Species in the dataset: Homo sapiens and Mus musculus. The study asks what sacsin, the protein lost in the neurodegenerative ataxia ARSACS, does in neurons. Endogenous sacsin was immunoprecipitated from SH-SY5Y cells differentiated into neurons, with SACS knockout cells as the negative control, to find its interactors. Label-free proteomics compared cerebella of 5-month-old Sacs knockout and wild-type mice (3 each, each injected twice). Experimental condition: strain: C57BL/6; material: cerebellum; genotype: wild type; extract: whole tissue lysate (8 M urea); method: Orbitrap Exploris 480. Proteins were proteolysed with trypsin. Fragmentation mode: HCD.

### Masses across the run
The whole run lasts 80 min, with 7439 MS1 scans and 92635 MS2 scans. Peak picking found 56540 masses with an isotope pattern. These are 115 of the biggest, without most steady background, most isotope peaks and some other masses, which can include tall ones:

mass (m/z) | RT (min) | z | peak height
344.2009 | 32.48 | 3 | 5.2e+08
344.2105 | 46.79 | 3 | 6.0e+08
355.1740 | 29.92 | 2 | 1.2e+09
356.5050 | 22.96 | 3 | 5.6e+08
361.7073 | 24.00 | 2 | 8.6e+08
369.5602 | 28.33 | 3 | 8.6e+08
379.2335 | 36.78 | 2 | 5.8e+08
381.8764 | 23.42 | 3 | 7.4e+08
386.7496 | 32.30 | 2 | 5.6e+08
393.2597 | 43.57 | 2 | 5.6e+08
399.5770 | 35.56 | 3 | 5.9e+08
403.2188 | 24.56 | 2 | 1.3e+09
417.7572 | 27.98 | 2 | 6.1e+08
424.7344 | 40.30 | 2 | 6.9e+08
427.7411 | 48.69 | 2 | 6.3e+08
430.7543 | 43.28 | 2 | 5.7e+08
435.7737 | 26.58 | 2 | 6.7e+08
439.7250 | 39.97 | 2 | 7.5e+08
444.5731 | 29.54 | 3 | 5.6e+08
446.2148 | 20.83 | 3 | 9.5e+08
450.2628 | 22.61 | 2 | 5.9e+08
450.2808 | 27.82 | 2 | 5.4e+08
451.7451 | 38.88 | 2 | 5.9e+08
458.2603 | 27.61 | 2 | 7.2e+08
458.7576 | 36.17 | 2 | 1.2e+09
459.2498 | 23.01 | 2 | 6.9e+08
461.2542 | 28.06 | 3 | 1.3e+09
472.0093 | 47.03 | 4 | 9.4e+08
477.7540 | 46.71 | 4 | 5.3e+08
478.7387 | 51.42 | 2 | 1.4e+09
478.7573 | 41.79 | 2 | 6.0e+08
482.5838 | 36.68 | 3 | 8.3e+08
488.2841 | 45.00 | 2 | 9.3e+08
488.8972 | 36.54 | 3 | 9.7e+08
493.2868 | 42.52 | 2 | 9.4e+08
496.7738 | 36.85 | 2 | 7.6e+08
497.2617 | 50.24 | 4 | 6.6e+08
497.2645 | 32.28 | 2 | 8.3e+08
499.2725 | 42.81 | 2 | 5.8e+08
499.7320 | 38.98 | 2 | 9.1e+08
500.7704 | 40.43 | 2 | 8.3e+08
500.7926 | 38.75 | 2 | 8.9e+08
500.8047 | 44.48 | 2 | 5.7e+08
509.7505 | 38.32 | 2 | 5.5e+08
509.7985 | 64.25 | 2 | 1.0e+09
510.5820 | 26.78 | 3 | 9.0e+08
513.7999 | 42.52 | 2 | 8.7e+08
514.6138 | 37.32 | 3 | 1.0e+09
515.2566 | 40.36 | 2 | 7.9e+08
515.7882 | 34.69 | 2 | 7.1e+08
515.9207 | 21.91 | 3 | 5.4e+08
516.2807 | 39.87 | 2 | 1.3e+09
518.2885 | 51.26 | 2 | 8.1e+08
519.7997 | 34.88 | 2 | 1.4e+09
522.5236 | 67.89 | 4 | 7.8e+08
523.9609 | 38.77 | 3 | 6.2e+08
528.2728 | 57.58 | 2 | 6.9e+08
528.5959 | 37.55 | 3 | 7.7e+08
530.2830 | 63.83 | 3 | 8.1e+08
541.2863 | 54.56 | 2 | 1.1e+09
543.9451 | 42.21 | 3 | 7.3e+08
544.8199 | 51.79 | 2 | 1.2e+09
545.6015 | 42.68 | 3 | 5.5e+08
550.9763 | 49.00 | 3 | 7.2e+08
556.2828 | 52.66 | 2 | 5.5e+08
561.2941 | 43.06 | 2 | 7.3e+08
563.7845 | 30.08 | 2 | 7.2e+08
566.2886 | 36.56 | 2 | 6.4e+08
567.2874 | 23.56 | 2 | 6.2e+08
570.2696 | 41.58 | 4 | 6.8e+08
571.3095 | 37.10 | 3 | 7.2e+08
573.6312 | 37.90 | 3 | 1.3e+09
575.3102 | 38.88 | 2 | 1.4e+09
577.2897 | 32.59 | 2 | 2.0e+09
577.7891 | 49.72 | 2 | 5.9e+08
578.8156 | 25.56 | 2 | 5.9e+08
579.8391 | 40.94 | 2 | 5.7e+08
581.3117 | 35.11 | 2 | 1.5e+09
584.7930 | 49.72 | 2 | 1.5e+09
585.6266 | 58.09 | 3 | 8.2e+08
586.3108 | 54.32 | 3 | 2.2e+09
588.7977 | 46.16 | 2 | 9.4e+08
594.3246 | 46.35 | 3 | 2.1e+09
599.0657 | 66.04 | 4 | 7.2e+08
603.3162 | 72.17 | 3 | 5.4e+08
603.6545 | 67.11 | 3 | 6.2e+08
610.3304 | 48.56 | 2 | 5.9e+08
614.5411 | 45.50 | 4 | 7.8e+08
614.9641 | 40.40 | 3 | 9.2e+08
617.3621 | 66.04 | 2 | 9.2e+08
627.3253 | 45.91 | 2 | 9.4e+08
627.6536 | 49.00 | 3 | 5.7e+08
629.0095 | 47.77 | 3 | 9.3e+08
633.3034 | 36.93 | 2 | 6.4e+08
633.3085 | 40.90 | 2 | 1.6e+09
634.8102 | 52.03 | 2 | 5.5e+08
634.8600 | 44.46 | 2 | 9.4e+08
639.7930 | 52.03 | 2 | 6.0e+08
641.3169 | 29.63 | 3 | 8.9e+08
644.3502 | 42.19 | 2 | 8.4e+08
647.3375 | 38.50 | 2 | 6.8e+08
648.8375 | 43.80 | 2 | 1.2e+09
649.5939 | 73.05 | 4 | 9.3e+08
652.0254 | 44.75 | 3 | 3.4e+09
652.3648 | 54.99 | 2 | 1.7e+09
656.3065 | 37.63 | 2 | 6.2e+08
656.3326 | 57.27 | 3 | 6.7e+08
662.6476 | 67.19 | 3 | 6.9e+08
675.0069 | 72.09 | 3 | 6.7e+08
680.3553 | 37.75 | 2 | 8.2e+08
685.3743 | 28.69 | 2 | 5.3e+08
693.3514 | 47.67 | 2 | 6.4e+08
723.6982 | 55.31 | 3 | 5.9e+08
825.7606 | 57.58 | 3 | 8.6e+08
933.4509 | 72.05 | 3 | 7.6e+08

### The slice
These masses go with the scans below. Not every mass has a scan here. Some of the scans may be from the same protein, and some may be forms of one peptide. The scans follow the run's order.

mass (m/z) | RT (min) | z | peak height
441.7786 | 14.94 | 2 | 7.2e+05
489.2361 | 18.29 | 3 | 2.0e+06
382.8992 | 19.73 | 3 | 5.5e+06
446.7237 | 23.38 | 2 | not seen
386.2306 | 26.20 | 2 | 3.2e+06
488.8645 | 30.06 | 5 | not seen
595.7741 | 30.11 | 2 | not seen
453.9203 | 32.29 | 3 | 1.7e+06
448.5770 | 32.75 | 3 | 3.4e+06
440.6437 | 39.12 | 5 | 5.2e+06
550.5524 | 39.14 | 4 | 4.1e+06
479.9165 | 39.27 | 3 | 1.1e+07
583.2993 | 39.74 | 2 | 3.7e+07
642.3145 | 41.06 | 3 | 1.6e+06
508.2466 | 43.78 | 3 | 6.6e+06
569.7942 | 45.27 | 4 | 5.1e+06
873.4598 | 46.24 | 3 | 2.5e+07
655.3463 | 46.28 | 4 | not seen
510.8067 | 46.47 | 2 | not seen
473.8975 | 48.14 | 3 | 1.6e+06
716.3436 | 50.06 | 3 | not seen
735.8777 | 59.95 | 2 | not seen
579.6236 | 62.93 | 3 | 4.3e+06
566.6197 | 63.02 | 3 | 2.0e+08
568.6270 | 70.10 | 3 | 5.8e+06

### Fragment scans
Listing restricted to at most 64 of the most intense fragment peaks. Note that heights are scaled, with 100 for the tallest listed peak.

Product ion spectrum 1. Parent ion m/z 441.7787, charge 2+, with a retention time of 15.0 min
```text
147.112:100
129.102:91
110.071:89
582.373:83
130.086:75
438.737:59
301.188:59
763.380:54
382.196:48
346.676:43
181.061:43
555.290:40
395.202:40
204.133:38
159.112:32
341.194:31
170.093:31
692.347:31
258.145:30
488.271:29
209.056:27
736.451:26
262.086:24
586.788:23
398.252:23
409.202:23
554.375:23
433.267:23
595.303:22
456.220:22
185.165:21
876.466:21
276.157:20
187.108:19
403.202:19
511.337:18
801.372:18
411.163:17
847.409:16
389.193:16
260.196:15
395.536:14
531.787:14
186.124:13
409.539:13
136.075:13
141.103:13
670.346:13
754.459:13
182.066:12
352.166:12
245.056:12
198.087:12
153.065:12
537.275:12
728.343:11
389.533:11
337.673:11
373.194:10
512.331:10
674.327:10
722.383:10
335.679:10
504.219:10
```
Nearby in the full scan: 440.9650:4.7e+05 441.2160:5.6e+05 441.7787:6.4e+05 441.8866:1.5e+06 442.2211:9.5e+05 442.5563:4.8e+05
Best match: QRILAPGK
Posterior probability: 95%
Other candidates: none in contention
From: Vesicular glutamate transporter 2 (Slc17a6, Q8BLE7)
Ion assignments: y1-H2O = 129.102; y1-NH3 = 130.086; y1 = 147.112; y2-H2O = 186.124; y2-NH3 = 187.108; y2 = 204.133; y3 = 301.188; b3 = 398.252; parent-NH3^2+ = 433.267; b4 = 511.337; a5 = 554.375; b5 = 582.373; b7 = 736.451

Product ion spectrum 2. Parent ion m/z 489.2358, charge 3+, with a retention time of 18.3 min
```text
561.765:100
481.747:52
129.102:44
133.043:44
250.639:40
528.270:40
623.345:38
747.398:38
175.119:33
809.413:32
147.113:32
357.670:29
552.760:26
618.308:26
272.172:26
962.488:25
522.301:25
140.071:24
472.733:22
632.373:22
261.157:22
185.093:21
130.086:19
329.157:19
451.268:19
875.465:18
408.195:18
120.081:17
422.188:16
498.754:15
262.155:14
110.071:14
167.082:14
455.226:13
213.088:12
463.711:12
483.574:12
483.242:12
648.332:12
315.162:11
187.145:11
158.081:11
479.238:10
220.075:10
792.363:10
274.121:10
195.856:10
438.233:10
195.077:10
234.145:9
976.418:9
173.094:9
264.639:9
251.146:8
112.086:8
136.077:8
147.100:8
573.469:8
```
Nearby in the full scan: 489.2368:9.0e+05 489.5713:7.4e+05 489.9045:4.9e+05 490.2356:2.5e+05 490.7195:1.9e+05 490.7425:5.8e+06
Best match: ETIC[+57.0215]SQDERISK
Posterior probability: 99%
Other candidates: none in contention
From: Coronin-1C (Coro1c, Q9WUM4)
Ion assignments: R-NH3 immonium = 112.086; y1-H2O = 129.102; y1-NH3 = 130.086; C(cam) immonium = 133.043; y1 = 147.113; b2-H2O = 213.088; y2 = 234.145; y7^2+ = 438.233; y8^2+ = 481.747; y9-H2O^2+ = 552.760; y9^2+ = 561.765; y10^2+ = 618.308; y5 = 632.373; y6 = 747.398; y7 = 875.465; y8 = 962.488
Likely interfering peptide: FRSHEGETAYIR, 3+, precursor 489.24. Ions: y1 = 175.119; y3 = 451.268; y4 = 522.301; b4 = 528.270; y7 = 809.413

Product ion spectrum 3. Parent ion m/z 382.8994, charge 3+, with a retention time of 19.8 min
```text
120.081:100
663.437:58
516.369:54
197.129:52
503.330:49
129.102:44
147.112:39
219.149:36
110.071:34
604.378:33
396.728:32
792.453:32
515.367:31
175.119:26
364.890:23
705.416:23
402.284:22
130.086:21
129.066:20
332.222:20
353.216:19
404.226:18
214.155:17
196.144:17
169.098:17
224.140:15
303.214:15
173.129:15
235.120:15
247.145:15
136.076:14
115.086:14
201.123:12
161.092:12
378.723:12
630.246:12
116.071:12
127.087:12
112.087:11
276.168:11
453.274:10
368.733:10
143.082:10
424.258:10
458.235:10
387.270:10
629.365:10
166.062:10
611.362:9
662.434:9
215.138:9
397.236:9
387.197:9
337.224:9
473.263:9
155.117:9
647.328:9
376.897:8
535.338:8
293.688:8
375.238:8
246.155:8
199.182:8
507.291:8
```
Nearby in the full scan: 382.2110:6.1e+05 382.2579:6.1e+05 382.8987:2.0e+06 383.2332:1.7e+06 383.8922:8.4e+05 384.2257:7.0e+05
Best match: QILSTTTVRK
Posterior probability: 99%
Other candidates: none in contention
From: Vesicular glutamate transporter 2 (Slc17a6, Q8BLE7)
Ion assignments: R-NH3 immonium = 112.087; y1-H2O = 129.102; y1-NH3 = 130.086; y1 = 147.112; a2 = 214.155; b2-H2O = 224.140; y5-H2O^2+ = 293.688; y2 = 303.214; b3-H2O = 337.224; y6^2+ = 353.216; parent-H2O^3+ = 376.897; y7^2+ = 396.728; y3 = 402.284; b4-H2O = 424.258; y8^2+ = 453.274; y4 = 503.330; y5 = 604.378; y7 = 792.453

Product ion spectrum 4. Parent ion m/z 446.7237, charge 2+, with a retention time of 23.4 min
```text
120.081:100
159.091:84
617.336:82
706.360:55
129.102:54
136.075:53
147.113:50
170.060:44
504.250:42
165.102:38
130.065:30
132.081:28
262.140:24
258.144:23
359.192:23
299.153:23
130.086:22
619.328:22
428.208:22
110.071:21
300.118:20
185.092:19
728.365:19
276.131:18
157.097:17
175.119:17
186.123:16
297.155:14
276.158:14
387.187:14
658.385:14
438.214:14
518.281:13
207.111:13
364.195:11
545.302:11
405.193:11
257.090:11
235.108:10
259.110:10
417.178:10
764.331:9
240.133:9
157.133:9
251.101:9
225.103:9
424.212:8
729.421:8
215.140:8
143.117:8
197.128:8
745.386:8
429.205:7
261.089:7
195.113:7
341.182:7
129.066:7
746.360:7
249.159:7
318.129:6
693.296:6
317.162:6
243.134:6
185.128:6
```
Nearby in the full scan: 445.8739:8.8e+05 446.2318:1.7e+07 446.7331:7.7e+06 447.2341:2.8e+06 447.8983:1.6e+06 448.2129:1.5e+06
Best match: WSTLEEK
Posterior probability: 99%
Other candidates: none in contention
From: Glutamate receptor 2 (Gria2, P23819)
Ion assignments: y1-H2O = 129.102; y1-NH3 = 130.086; y1 = 147.113; W immonium = 159.091; y2-H2O = 258.144; y2 = 276.158; y3-H2O = 387.187; y3 = 405.193; parent-NH3^2+ = 438.214; y4 = 518.281; y5 = 619.328; y6 = 706.360

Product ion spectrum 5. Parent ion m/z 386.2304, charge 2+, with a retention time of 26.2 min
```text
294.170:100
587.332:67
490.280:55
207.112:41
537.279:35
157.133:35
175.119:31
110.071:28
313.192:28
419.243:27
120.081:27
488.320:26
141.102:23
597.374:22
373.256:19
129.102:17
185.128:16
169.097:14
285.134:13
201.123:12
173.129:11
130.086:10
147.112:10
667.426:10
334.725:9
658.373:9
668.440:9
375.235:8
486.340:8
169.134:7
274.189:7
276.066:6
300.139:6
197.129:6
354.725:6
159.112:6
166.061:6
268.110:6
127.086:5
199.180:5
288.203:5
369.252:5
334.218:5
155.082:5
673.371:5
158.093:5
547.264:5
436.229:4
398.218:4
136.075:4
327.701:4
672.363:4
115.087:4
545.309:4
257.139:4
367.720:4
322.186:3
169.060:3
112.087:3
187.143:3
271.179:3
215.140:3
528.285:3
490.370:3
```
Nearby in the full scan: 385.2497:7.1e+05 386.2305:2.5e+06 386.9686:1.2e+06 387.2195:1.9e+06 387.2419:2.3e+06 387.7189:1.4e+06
Best match: LAPAMIR
Posterior probability: 95%
Other candidates: none in contention
From: Diacylglycerol kinase iota (Dgki, D3YWQ0) (or a close relative)
Ion assignments: R-NH3 immonium = 112.087; a2 = 157.133; y1-NH3 = 158.093; y1 = 175.119; b2 = 185.128; y2-NH3 = 271.179; y2 = 288.203; y5^2+ = 294.170; int. PAM = 300.139; y3 = 419.243; y4 = 490.280; y5 = 587.332; y6 = 658.373

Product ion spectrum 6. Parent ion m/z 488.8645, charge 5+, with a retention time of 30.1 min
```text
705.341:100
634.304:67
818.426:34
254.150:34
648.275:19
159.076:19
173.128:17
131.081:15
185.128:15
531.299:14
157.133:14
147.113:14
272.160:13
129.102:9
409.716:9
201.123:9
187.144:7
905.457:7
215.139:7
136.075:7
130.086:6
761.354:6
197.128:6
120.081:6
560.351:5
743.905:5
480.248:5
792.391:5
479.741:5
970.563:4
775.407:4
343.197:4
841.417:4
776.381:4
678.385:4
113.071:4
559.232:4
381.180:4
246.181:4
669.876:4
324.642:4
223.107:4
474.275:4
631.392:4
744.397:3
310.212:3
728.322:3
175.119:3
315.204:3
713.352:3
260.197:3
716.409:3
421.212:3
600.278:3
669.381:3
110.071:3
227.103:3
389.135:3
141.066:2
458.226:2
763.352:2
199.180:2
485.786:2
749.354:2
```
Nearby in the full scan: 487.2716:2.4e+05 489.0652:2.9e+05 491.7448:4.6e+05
Best match: IEREGQQLMQEKPELAASVRK
Posterior probability: 90%
Other candidates: none in contention
From: Spectrin beta chain (Sptbn4, E9PX29)
Ion assignments: y1-H2O = 129.102; y1-NH3 = 130.086; y1 = 147.113; a2 = 215.139; b7^2+ = 421.212; y9^2+ = 485.786; y5 = 560.351; y6 = 631.392; y12-H2O^2+ = 669.381; y12-NH3^2+ = 669.876; y12^2+ = 678.385; b6 = 713.352; y13^2+ = 743.905; b7 = 841.417; b15^2+ = 905.457; y9 = 970.563

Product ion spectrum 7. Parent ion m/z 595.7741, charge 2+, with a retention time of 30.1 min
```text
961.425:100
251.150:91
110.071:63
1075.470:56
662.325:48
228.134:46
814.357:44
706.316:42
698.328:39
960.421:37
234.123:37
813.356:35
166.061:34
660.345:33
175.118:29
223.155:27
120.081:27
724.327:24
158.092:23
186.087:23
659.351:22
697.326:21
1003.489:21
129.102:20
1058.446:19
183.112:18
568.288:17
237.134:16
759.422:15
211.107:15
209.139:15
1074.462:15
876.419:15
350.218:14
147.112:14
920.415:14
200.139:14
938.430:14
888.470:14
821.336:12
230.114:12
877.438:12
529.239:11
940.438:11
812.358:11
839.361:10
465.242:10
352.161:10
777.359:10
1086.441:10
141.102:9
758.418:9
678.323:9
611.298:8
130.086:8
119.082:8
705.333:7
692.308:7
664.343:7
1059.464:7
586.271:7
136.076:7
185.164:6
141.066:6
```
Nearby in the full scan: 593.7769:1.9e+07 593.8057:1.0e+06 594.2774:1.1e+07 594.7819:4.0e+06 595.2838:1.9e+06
Best match: no peptide assigned

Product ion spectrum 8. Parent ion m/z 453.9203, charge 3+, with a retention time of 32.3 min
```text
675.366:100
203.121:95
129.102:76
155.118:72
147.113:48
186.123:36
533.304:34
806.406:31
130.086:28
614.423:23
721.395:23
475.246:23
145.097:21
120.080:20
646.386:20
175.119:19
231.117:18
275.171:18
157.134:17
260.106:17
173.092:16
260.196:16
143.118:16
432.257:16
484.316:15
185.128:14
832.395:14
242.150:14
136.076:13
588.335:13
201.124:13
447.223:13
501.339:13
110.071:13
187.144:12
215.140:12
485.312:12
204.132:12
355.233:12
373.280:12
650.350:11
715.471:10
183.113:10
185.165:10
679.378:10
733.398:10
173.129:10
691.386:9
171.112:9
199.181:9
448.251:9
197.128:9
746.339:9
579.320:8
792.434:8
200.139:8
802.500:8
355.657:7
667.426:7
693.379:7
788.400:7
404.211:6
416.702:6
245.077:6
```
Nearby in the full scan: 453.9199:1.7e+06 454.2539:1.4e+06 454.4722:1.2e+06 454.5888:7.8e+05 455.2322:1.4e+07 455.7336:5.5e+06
Best match: GKDEQSTLQLLK
Posterior probability: 99%
Other candidates: none in contention
From: Spectrin beta chain (Sptbn4, E9PX29)
Ion assignments: y1-H2O = 129.102; y1-NH3 = 130.086; y1 = 147.113; b2 = 186.123; y3^2+ = 187.144; y2 = 260.196; y3 = 373.280; y4-NH3 = 484.316; y4 = 501.339; y5 = 614.423; y6 = 715.471; y7 = 802.500

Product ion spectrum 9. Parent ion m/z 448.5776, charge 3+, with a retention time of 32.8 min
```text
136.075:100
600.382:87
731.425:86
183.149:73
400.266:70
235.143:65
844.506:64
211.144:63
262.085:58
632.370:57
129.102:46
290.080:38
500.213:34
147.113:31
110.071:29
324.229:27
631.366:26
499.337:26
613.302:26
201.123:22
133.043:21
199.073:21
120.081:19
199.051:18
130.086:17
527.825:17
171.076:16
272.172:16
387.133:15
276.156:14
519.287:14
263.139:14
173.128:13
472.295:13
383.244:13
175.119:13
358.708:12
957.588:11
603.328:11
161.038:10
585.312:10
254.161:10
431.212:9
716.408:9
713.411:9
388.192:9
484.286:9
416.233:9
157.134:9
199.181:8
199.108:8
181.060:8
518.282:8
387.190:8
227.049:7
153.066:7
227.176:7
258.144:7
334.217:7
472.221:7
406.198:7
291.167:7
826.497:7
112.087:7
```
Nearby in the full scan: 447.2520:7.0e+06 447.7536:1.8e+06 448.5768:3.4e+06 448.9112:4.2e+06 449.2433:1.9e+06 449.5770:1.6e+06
Best match: C[+57.0215]EPIIMTVPRK
Posterior probability: 99%
Other candidates: none in contention
From: Coronin-1C (Coro1c, Q9WUM4) (or a close relative)
Ion assignments: R-NH3 immonium = 112.087; y1-H2O = 129.102; y1-NH3 = 130.086; a1 = 133.043; y1 = 147.113; int. TV-CO = 173.128; int. PI-CO = 183.149; int. II-CO = 199.181; int. TV = 201.123; int. PI = 211.144; int. II = 227.176; int. PR = 254.161; a2 = 262.085; b2 = 290.080; int. PII = 324.229; y3-NH3 = 383.244; b3 = 387.133; y3 = 400.266; a4 = 472.221; y4 = 499.337; b4 = 500.213; y9^2+ = 527.825; y5 = 600.382; b5 = 613.302; y6-H2O = 713.411; y6 = 731.425; y7-H2O = 826.497; y7 = 844.506; y8 = 957.588

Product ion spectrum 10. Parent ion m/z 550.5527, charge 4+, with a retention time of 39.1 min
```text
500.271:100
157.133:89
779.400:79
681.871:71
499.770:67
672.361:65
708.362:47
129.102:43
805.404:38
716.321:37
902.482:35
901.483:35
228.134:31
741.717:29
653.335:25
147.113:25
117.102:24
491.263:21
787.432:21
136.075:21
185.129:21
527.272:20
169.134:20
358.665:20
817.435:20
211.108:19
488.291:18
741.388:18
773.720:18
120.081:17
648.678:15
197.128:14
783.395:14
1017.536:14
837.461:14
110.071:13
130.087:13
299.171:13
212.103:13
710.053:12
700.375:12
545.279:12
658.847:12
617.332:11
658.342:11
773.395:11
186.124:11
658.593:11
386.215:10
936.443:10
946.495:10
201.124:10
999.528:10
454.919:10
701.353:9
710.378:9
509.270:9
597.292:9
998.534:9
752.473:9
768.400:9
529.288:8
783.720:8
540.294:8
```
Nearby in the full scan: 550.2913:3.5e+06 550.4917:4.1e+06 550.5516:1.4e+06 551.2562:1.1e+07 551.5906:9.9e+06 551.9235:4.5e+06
Best match: ALAVNPRDPPRWSVLAGHSR
Posterior probability: 90%
Other candidates: none in contention
From: Talin-1 (Tln1, P26039)
Ion assignments: H immonium = 110.071; a2 = 157.133; b2 = 185.129; y12^3+ = 454.919; y5 = 527.272; int. RWSV = 529.288; y17^3+ = 648.678; y18^3+ = 672.361; y12^2+ = 681.871; y19^3+ = 710.053; y14^2+ = 817.435; b8 = 837.461; y18-NH3^2+ = 999.528
Likely interfering peptide: VPNGIEPMLK, 2+, precursor 549.30. Ions: y1 = 147.113; b2 = 197.128; y4 = 488.291; y5 = 617.332; y8 = 901.483; y9 = 998.534

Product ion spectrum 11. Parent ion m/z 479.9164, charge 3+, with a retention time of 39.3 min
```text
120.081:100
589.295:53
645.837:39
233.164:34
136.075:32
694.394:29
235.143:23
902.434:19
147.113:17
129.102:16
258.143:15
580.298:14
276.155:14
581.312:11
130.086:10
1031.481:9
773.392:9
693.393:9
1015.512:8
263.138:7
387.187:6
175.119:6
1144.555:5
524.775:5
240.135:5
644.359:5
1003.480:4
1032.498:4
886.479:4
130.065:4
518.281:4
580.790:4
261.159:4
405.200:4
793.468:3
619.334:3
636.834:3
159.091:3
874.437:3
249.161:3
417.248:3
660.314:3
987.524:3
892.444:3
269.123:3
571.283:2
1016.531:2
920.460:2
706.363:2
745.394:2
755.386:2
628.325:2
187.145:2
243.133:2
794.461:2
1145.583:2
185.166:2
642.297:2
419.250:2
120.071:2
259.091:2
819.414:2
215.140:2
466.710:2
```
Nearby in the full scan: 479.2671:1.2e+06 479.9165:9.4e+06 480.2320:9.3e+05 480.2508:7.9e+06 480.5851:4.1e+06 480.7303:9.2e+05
Relative to scan 4, the neutral mass is about 545.29 Da heavier. Recurring here: that scan's y1, y2, y3, y4, y5 and y6.
Best match: FIERWSTLEEK
Posterior probability: 99%
Other candidates: none in contention
From: Glutamate receptor 2 (Gria2, P23819)
Ion assignments: F immonium = 120.081; y1-H2O = 129.102; y1-NH3 = 130.086; y1 = 147.113; W immonium = 159.091; int. TL-CO = 187.145; int. TL = 215.140; a2 = 233.164; int. IE = 243.133; y2-H2O = 258.143; int. EE = 259.091; b2 = 261.159; y2 = 276.155; y3-H2O = 387.187; y3 = 405.200; y4 = 518.281; y8^2+ = 524.775; y9-H2O^2+ = 580.298; y9-NH3^2+ = 580.790; y9^2+ = 589.295; y5 = 619.334; y10-H2O^2+ = 636.834; y10^2+ = 645.837; y6 = 706.363; b6 = 819.414; y7-H2O = 874.437; y7 = 892.444; b7 = 920.460; b8-NH3 = 1016.531

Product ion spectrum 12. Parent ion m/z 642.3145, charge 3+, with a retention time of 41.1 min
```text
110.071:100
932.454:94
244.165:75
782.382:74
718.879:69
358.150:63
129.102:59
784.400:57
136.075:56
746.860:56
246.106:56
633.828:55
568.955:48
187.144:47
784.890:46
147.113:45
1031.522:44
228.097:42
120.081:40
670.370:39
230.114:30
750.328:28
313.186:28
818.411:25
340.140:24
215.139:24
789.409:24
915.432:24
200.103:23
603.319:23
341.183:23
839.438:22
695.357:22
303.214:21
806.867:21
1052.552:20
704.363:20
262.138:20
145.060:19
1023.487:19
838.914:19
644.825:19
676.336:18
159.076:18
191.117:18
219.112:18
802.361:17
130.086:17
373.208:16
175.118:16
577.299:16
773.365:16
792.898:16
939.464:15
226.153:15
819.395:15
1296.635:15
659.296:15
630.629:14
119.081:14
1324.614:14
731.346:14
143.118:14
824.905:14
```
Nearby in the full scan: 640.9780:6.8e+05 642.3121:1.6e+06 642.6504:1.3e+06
Best match: GYHMGLPNPRPGMC[+57.0215]LPK
Posterior probability: 90%
Other candidates: none in contention
From: Semaphorin-7A (Sema7a, Q9QUR8)
Ion assignments: H immonium = 110.071; y1-H2O = 129.102; y1-NH3 = 130.086; Y immonium = 136.075; y1 = 147.113; y2-H2O = 226.153; y2 = 244.165; b3-H2O = 340.140; b3 = 358.150; y15^3+ = 568.955; y11^2+ = 633.828; b6 = 659.296; y13^2+ = 718.879; y14^2+ = 784.400

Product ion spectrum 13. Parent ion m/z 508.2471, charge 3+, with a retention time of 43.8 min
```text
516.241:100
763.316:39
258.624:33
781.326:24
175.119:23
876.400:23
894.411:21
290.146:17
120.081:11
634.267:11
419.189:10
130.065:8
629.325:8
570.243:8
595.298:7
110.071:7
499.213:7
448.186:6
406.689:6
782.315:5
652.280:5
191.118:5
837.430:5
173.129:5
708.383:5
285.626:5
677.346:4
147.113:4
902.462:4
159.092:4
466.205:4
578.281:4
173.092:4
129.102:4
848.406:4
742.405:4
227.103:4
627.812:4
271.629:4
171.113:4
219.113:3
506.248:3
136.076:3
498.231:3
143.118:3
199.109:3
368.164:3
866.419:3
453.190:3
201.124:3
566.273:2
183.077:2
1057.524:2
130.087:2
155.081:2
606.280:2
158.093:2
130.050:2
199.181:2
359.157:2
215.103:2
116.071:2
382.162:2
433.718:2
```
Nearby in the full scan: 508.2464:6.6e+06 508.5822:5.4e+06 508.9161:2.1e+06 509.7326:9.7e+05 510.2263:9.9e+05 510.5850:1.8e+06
Best match: EAQHWELLPEDR
Posterior probability: 99%
Other candidates: none in contention
From: Semaphorin-7A (Sema7a, Q9QUR8)
Ion assignments: H immonium = 110.071; y1-NH3 = 158.093; W immonium = 159.092; a2 = 173.092; y1 = 175.119; b2-H2O = 183.077; int. PE-CO = 199.109; int. PE = 227.103; y4^2+ = 258.624; y2 = 290.146; b6-H2O^2+ = 382.162; y3 = 419.189; int. HWE = 453.190; b4 = 466.205; y4-H2O = 498.231; y4-NH3 = 499.213; y4 = 516.241; int. HWEL = 566.273; y5 = 629.325; b5-H2O = 634.267; b5 = 652.280; y6 = 742.405; b6-H2O = 763.316; b6 = 781.326; a7 = 866.419; b7-H2O = 876.400; b7 = 894.411; y8 = 1057.524

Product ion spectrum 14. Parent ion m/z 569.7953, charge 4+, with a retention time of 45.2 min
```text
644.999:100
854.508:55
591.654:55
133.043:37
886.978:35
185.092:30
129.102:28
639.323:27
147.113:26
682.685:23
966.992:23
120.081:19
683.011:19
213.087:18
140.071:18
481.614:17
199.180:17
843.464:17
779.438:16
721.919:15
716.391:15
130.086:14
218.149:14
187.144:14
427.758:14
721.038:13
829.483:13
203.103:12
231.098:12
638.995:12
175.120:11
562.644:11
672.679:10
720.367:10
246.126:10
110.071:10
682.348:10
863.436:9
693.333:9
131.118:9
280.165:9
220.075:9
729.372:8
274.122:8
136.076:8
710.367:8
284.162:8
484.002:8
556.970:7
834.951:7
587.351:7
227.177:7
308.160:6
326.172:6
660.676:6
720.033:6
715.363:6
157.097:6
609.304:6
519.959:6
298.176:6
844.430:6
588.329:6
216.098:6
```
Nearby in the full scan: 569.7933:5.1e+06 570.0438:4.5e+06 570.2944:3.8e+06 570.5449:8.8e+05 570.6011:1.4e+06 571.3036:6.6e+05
Against scan 2, this peptide measures about 810.47 Da heavier. Shared peaks include scan 2's y1. Shifted by that mass, divided by the ion's charge: that scan's y7^2+ to 843.464 (y14^2+ here), y8^2+ to 886.978 (y15^2+ here), y9^2+ to 966.992 (y16^2+ here).
Best match: ETIC[+57.0215]SQDERISKLEQQLAK
Posterior probability: 99%
Other candidates: none in contention
From: Coronin-1C (Coro1c, Q9WUM4)
Ion assignments: y1-H2O = 129.102; y1-NH3 = 130.086; C(cam) immonium = 133.043; y1 = 147.113; a2 = 203.103; b2-H2O = 213.087; int. SQ = 216.098; y2 = 218.149; b2 = 231.098; int. IC[+57.0215]-CO = 246.126; int. IC[+57.0215] = 274.122; b3-H2O = 326.172; y12^3+ = 481.614; y16^4+ = 484.002; y13^3+ = 519.959; y14^3+ = 562.644; y5 = 587.351; y15^3+ = 591.654; y16^3+ = 644.999; y17^3+ = 682.685; y6 = 716.391; y12^2+ = 721.919; y13^2+ = 779.438; y7 = 829.483; y14-NH3^2+ = 834.951; y14^2+ = 843.464; y15^2+ = 886.978; y16^2+ = 966.992

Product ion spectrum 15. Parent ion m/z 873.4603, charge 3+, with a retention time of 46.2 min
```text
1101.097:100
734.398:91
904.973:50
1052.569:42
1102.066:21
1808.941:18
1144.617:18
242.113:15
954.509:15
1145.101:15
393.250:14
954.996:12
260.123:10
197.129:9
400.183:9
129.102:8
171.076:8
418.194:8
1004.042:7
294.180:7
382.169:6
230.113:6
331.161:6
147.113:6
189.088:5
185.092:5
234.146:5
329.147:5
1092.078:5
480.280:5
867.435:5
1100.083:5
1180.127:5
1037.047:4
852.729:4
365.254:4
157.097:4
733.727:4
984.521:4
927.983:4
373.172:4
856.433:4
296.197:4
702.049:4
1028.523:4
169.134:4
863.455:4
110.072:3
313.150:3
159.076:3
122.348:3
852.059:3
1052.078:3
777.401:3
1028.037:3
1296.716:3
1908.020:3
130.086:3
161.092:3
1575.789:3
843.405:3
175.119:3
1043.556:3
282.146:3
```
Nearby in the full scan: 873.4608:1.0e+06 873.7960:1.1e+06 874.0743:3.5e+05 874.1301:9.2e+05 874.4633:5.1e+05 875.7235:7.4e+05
Best match: TSAASPPVVPSAEQPRPIVEEELSK
Posterior probability: 99%
Other candidates: none in contention
From: Protein phosphatase inhibitor 2 (Ppp1r2, Q9DCL8)
Ion assignments: y1-H2O = 129.102; y1-NH3 = 130.086; y1 = 147.113; int. SP-CO = 157.097; int. SA = 159.076; a2 = 161.092; int. PV-CO = 169.134; b2-H2O = 171.076; int. SP = 185.092; b2 = 189.088; int. PV = 197.129; int. SAA = 230.113; y2 = 234.146; b3-H2O = 242.113; b3 = 260.123; int. SPP = 282.146; int. PPV = 294.180; int. PVV = 296.197; b4-H2O = 313.150; int. AEQ = 329.147; b4 = 331.161; int. PPVV = 393.250; b5-H2O = 400.183; b5 = 418.194; int. PVVPS = 480.280; y16^2+ = 904.973; y17^2+ = 954.509; y18^2+ = 1004.042; y9 = 1043.556; y19^2+ = 1052.569; y20-H2O^2+ = 1092.078; y20^2+ = 1101.097; y21^2+ = 1144.617; y22^2+ = 1180.127; y11 = 1296.716; y16 = 1808.941; y17 = 1908.020

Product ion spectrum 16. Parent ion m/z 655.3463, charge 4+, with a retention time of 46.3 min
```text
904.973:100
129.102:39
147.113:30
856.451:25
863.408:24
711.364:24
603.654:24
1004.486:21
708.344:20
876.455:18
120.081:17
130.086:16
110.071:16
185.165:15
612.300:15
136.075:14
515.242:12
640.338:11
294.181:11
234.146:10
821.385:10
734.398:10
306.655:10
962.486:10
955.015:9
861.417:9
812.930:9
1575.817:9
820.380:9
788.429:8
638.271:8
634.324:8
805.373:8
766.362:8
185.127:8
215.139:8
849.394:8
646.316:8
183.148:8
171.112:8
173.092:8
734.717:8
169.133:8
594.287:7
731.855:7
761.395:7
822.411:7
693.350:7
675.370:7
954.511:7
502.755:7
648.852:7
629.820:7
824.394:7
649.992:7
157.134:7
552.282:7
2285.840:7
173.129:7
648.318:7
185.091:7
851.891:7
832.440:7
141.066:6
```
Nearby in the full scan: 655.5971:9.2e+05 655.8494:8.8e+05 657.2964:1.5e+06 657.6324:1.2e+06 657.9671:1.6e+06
Same neutral mass as scan 15, in a different charge state and at about the same time. Recurring here: that scan's y1, y2, y16^2+ and y17^2+.
Best match: TSAASPPVVPSAEQPRPIVEEELSK
Posterior probability: 90%
Other candidates: none in contention
From: Protein phosphatase inhibitor 2 (Ppp1r2, Q9DCL8)
Ion assignments: y1-H2O = 129.102; y1-NH3 = 130.086; y1 = 147.113; int. SP = 185.091; y2 = 234.146; int. PPV = 294.181; b6 = 515.242; b7-H2O = 594.287; y16^3+ = 603.654; b7 = 612.300; y11-NH3^2+ = 640.338; y11^2+ = 648.852; b8-H2O = 693.350; b8 = 711.364; y20^3+ = 734.398; y14^2+ = 812.930; y15^2+ = 856.451; y16^2+ = 904.973; y17^2+ = 954.511; y17^2+ M+1 = 955.015; b16 = 1575.817

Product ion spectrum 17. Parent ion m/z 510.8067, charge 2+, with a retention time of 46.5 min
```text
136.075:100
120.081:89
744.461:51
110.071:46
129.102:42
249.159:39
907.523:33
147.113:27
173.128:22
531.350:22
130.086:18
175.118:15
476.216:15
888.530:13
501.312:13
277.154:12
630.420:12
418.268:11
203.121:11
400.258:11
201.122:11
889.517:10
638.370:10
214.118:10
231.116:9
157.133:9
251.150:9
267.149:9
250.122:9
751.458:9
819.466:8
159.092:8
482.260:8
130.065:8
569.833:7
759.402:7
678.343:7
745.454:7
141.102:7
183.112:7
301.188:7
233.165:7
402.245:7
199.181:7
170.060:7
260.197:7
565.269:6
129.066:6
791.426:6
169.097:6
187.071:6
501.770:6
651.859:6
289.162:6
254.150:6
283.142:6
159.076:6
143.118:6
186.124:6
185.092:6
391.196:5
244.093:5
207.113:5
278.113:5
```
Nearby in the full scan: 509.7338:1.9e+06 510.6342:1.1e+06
Best match: IYNVIGTLK
Posterior probability: 99%
Other candidates: none in contention
From: Glutamate carboxypeptidase 2 (Folh1, O35409)
Ion assignments: y1-H2O = 129.102; y1-NH3 = 130.086; Y immonium = 136.075; y1 = 147.113; int. GT = 159.076; int. NV-CO = 186.124; y4-NH3^2+ = 201.122; int. NV = 214.118; a2 = 249.159; y2 = 260.197; b2 = 277.154; int. YN = 278.113; b3 = 391.196; y4-H2O = 400.258; y4 = 418.268; y5 = 531.350; y6 = 630.420; y7 = 744.461; y8-H2O = 889.517; y8 = 907.523

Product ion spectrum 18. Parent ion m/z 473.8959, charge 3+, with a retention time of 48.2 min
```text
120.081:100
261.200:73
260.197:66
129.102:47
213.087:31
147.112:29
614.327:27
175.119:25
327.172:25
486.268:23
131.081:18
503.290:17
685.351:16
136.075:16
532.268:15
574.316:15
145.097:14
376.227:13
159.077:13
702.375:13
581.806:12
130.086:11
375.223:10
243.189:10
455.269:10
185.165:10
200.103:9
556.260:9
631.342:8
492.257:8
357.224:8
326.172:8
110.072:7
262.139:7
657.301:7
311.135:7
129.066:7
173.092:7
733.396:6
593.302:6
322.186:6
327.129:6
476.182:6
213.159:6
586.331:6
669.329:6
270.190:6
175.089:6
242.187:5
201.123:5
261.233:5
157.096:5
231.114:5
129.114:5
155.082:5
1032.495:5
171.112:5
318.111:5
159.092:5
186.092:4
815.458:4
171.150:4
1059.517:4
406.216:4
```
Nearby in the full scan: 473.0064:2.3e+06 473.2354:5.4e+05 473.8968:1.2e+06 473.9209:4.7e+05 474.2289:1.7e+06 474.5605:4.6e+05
Best match: SAMADEIQAQLDK
Posterior probability: 99%
Other candidates: none in contention
From: Spectrin beta chain (Sptbn4, E9PX29)
Ion assignments: y1-H2O = 129.102; y1-NH3 = 130.086; a2 = 131.081; y1 = 147.112; b2 = 159.077; y2 = 262.139; y3 = 375.223; b5 = 476.182; y4 = 503.290; y5 = 574.316; y6-NH3 = 685.351; y6 = 702.375; y7 = 815.458; y9 = 1059.517

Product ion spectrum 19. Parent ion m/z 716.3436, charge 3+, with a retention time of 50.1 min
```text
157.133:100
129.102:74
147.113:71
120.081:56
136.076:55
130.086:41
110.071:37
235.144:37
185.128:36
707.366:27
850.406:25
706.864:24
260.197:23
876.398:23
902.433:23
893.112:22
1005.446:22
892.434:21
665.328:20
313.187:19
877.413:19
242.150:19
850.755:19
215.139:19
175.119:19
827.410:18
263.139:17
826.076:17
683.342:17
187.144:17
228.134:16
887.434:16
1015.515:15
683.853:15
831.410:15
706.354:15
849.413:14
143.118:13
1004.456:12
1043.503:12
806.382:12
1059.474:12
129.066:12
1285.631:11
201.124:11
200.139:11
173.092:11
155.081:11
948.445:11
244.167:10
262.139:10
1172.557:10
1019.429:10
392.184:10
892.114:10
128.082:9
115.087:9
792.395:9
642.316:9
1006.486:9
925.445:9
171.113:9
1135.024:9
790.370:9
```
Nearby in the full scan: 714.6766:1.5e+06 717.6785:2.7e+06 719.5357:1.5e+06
Best match: SQKWDEMNILATYHPADK
Posterior probability: 90%
Other candidates: none in contention
From: Protein phosphatase inhibitor 2 (Ppp1r2, Q9DCL8)
Ion assignments: H immonium = 110.071; y1-H2O = 129.102; y1-NH3 = 130.086; Y immonium = 136.076; y1 = 147.113; y2 = 262.139; y7 = 831.410; b14-H2O^2+ = 850.406; y8 = 902.433; y9 = 1015.515; b8 = 1019.429

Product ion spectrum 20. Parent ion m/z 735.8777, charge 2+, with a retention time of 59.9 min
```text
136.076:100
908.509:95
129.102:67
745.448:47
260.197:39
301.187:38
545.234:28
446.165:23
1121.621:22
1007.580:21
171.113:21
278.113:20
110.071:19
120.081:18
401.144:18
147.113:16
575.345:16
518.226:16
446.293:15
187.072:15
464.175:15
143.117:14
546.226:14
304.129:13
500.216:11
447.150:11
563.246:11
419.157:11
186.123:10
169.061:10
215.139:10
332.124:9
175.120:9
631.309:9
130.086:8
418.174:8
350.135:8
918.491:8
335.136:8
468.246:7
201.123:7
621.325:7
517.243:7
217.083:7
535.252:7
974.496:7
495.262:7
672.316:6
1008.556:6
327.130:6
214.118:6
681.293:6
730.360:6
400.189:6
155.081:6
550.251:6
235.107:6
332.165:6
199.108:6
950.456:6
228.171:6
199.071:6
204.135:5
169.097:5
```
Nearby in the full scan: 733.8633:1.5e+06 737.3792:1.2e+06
Best match: EGYNVYGIESVKI
Posterior probability: 99%
Other candidates: none in contention
From: Glutamate receptor 2 (Gria2, P23819)
Ion assignments: Y immonium = 136.076; int. GI-CO = 143.117; b2-H2O = 169.061; int. GI = 171.113; int. NV-CO = 186.123; b2 = 187.072; int. ES-H2O = 199.071; int. NV = 214.118; int. ES = 217.083; int. VK = 228.171; y2 = 260.197; int. YN = 278.113; b3-H2O = 332.124; int. GYN = 335.136; b3 = 350.135; b4-H2O = 446.165; y4 = 446.293; b4-NH3 = 447.150; b4 = 464.175; a5 = 535.252; b5-H2O = 545.234; b5-NH3 = 546.226; b5 = 563.246; y5 = 575.345; y7 = 745.448; y8 = 908.509; y9 = 1007.580; y10 = 1121.621

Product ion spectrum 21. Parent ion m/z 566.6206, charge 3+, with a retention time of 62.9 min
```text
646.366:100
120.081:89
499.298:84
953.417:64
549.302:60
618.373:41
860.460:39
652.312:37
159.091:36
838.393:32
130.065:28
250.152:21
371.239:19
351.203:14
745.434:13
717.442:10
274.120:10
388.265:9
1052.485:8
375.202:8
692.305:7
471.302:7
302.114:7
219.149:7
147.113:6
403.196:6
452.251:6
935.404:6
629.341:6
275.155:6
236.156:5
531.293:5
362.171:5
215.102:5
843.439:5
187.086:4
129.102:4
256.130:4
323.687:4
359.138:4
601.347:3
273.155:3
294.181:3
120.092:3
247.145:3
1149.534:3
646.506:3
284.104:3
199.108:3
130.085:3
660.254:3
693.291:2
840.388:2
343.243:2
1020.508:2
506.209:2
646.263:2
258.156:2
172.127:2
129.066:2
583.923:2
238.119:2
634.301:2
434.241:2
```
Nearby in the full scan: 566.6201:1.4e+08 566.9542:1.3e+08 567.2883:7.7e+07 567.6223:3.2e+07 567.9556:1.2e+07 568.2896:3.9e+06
Best match: RTIQFVDWCPTGFK
Posterior probability: 99%
Other candidates: none in contention
From: Tubulin alpha-1A chain (Tuba1a, P68369) (or a close relative)
Ion assignments: F immonium = 120.081; y1-H2O = 129.102; y1-NH3 = 130.085; y1 = 147.113; W immonium = 159.091; int. PT = 199.108; int. VD = 215.102; int. FV-CO = 219.149; int. PTG-H2O = 238.119; int. FV = 247.145; b4^2+ = 250.152; int. PTG = 256.130; b2 = 258.156; int. DW-CO = 274.120; y5^2+ = 275.155; y2 = 294.181; int. DW = 302.114; b5^2+ = 323.687; a3 = 343.243; y3 = 351.203; int. CPTG = 359.138; int. FVD = 362.171; b3 = 371.239; int. QFV = 375.202; int. PTGF = 403.196; y4-H2O = 434.241; y4 = 452.251; a4 = 471.302; b4 = 499.298; y5-H2O = 531.293; y5 = 549.302; a5 = 618.373; b5-NH3 = 629.341; y6-H2O = 634.301; b5 = 646.366; y6 = 652.312; a6 = 717.442; b6 = 745.434; y7 = 838.393; b7-NH3 = 843.439; b7 = 860.460; y8-H2O = 935.404; y8 = 953.417; y9 = 1052.485

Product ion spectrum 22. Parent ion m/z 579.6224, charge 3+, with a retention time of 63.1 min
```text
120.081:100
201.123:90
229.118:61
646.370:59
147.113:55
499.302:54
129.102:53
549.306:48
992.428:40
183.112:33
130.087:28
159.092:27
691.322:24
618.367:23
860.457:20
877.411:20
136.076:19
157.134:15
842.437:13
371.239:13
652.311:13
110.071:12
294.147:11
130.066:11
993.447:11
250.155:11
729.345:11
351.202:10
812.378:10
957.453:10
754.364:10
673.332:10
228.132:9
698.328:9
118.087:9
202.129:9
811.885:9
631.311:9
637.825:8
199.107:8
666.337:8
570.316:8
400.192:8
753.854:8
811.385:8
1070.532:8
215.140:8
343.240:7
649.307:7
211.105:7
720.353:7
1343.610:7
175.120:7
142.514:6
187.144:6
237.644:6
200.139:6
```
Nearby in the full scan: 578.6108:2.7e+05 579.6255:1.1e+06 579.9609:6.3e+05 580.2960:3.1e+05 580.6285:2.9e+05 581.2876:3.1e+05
Compared with scan 21, the neutral mass is about 39.01 Da heavier. The peaks in common include that scan's b3, b4, b4^2+, b5, b7, y1 and y3. Moved by the same mass: that scan's y6 to 691.322, y7 to 877.411, y8 to 992.428.
Best match: RTIQFVDWC[+57.0215]PT[-18.0106]GFK
Posterior probability: 75%
Other candidates: none in contention
From: Tubulin alpha-1A chain (Tuba1a, P68369) (or a close relative), if the peptide is right
Ion assignments: F immonium = 120.081; y1-H2O = 129.102; y1-NH3 = 130.087; y1 = 147.113; W immonium = 159.092; int. TI-CO = 187.144; int. TI = 215.140; b4^2+ = 250.155; a3 = 343.240; y3 = 351.202; b3 = 371.239; b4 = 499.302; a5 = 618.367; b5 = 646.370; b10^2+ = 652.311; y6 = 691.322; b7-H2O = 842.437; b7 = 860.457; y7 = 877.411; y8 = 992.428

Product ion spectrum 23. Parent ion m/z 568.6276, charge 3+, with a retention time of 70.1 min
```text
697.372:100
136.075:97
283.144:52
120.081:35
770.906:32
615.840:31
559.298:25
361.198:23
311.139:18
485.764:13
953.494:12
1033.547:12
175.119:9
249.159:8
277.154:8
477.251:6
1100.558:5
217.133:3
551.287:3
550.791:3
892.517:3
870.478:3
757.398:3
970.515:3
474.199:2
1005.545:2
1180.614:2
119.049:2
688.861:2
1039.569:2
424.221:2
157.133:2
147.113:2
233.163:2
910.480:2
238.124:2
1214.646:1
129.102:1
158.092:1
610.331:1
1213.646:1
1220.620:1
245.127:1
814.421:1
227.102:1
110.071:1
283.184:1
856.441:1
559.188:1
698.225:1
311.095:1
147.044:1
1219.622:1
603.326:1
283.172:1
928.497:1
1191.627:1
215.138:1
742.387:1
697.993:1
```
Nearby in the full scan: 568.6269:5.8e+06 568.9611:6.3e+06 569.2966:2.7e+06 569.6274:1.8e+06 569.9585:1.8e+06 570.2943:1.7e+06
Best match: YFYLFPNRLEWR
Posterior probability: 99%
Other candidates: none in contention
From: Beta-adrenergic receptor kinase 1 (Grk2, Q99MK8) (or a close relative)
Ion assignments: F immonium = 120.081; Y immonium = 136.075; y1-NH3 = 158.092; y1 = 175.119; int. FP-CO = 217.133; int. FP = 245.127; int. YL-CO = 249.159; int. YL = 277.154; a2 = 283.144; b2 = 311.139; y2 = 361.198; int. FYL = 424.221; b3 = 474.199; y7-NH3^2+ = 477.251; y7^2+ = 485.764; y8^2+ = 559.298; y4 = 603.326; int. PNRLE = 610.331; y9^2+ = 615.840; y10-NH3^2+ = 688.861; y10^2+ = 697.372; y11^2+ = 770.906; y6-NH3 = 856.441; y7-NH3 = 953.494; y7 = 970.515; y8-NH3 = 1100.558; y9-NH3 = 1213.646; y9-NH3 M+1 = 1214.646

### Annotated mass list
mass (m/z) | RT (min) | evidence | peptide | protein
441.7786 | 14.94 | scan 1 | QRILAPGK | Slc17a6
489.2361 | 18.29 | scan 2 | ETIC[+57.0215]SQDERISK | Coro1c
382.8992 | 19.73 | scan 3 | QILSTTTVRK | Slc17a6
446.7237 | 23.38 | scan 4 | WSTLEEK | Gria2
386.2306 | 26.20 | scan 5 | LAPAMIR | Dgki (or a close relative)
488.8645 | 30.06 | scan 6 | IEREGQQLMQEKPELAASVRK | Sptbn4
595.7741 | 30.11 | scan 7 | no label | -
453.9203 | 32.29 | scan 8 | GKDEQSTLQLLK | Sptbn4
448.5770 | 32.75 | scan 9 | C[+57.0215]EPIIMTVPRK | Coro1c (or a close relative)
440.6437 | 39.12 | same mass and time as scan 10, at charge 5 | ALAVNPRDPPRWSVLAGHSR | Tln1
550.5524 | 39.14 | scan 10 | ALAVNPRDPPRWSVLAGHSR | Tln1
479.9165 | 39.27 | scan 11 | FIERWSTLEEK | Gria2
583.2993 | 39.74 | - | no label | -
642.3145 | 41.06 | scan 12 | GYHMGLPNPRPGMC[+57.0215]LPK | Sema7a
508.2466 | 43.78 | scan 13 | EAQHWELLPEDR | Sema7a
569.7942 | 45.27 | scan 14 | ETIC[+57.0215]SQDERISKLEQQLAK | Coro1c
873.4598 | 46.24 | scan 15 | TSAASPPVVPSAEQPRPIVEEELSK | Ppp1r2
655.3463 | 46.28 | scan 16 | TSAASPPVVPSAEQPRPIVEEELSK | Ppp1r2
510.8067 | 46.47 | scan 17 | IYNVIGTLK | Folh1
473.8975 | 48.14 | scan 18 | SAMADEIQAQLDK | Sptbn4
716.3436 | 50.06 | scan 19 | SQKWDEMNILATYHPADK | Ppp1r2
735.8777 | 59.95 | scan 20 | EGYNVYGIESVKI | Gria2
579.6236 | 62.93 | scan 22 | RTIQFVDWC[+57.0215]PT[-18.0106]GFK (uncertain) | Tuba1a (or a close relative), if the peptide is right
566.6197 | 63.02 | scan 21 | RTIQFVDWCPTGFK | Tuba1a (or a close relative)
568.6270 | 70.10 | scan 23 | YFYLFPNRLEWR | Grk2 (or a close relative)

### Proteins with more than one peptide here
- Scans 1 and 3: 2 peptides of Vesicular glutamate transporter 2 (Slc17a6, Q8BLE7). These scans cover residues 6-13 and 377-386 of its 582 residues.
- Scans 2, 9 and 14: 3 peptides of Coronin-1C (Coro1c, Q9WUM4). These scans cover residues 343-353 and 453-471 of its 474 residues. 1 of the peptides could also come from a close relative.
- Scans 4, 11 and 20: 3 peptides of Glutamate receptor 2 (Gria2, P23819). These scans cover residues 273-283 and 871-883 of its 883 residues.
- Scans 6, 8 and 18: 3 peptides of Spectrin beta chain (Sptbn4, E9PX29). These scans cover residues 1359-1379, 1646-1657 and 2009-2021 of its 2561 residues.
- Scans 12 and 13: 2 peptides of Semaphorin-7A (Sema7a, Q9QUR8). These scans cover residues 351-367 and 621-632 of its 664 residues.
- Scans 15, 16 and 19: 2 peptides of Protein phosphatase inhibitor 2 (Ppp1r2, Q9DCL8). These scans cover residues 19-43 and 45-62 of its 206 residues.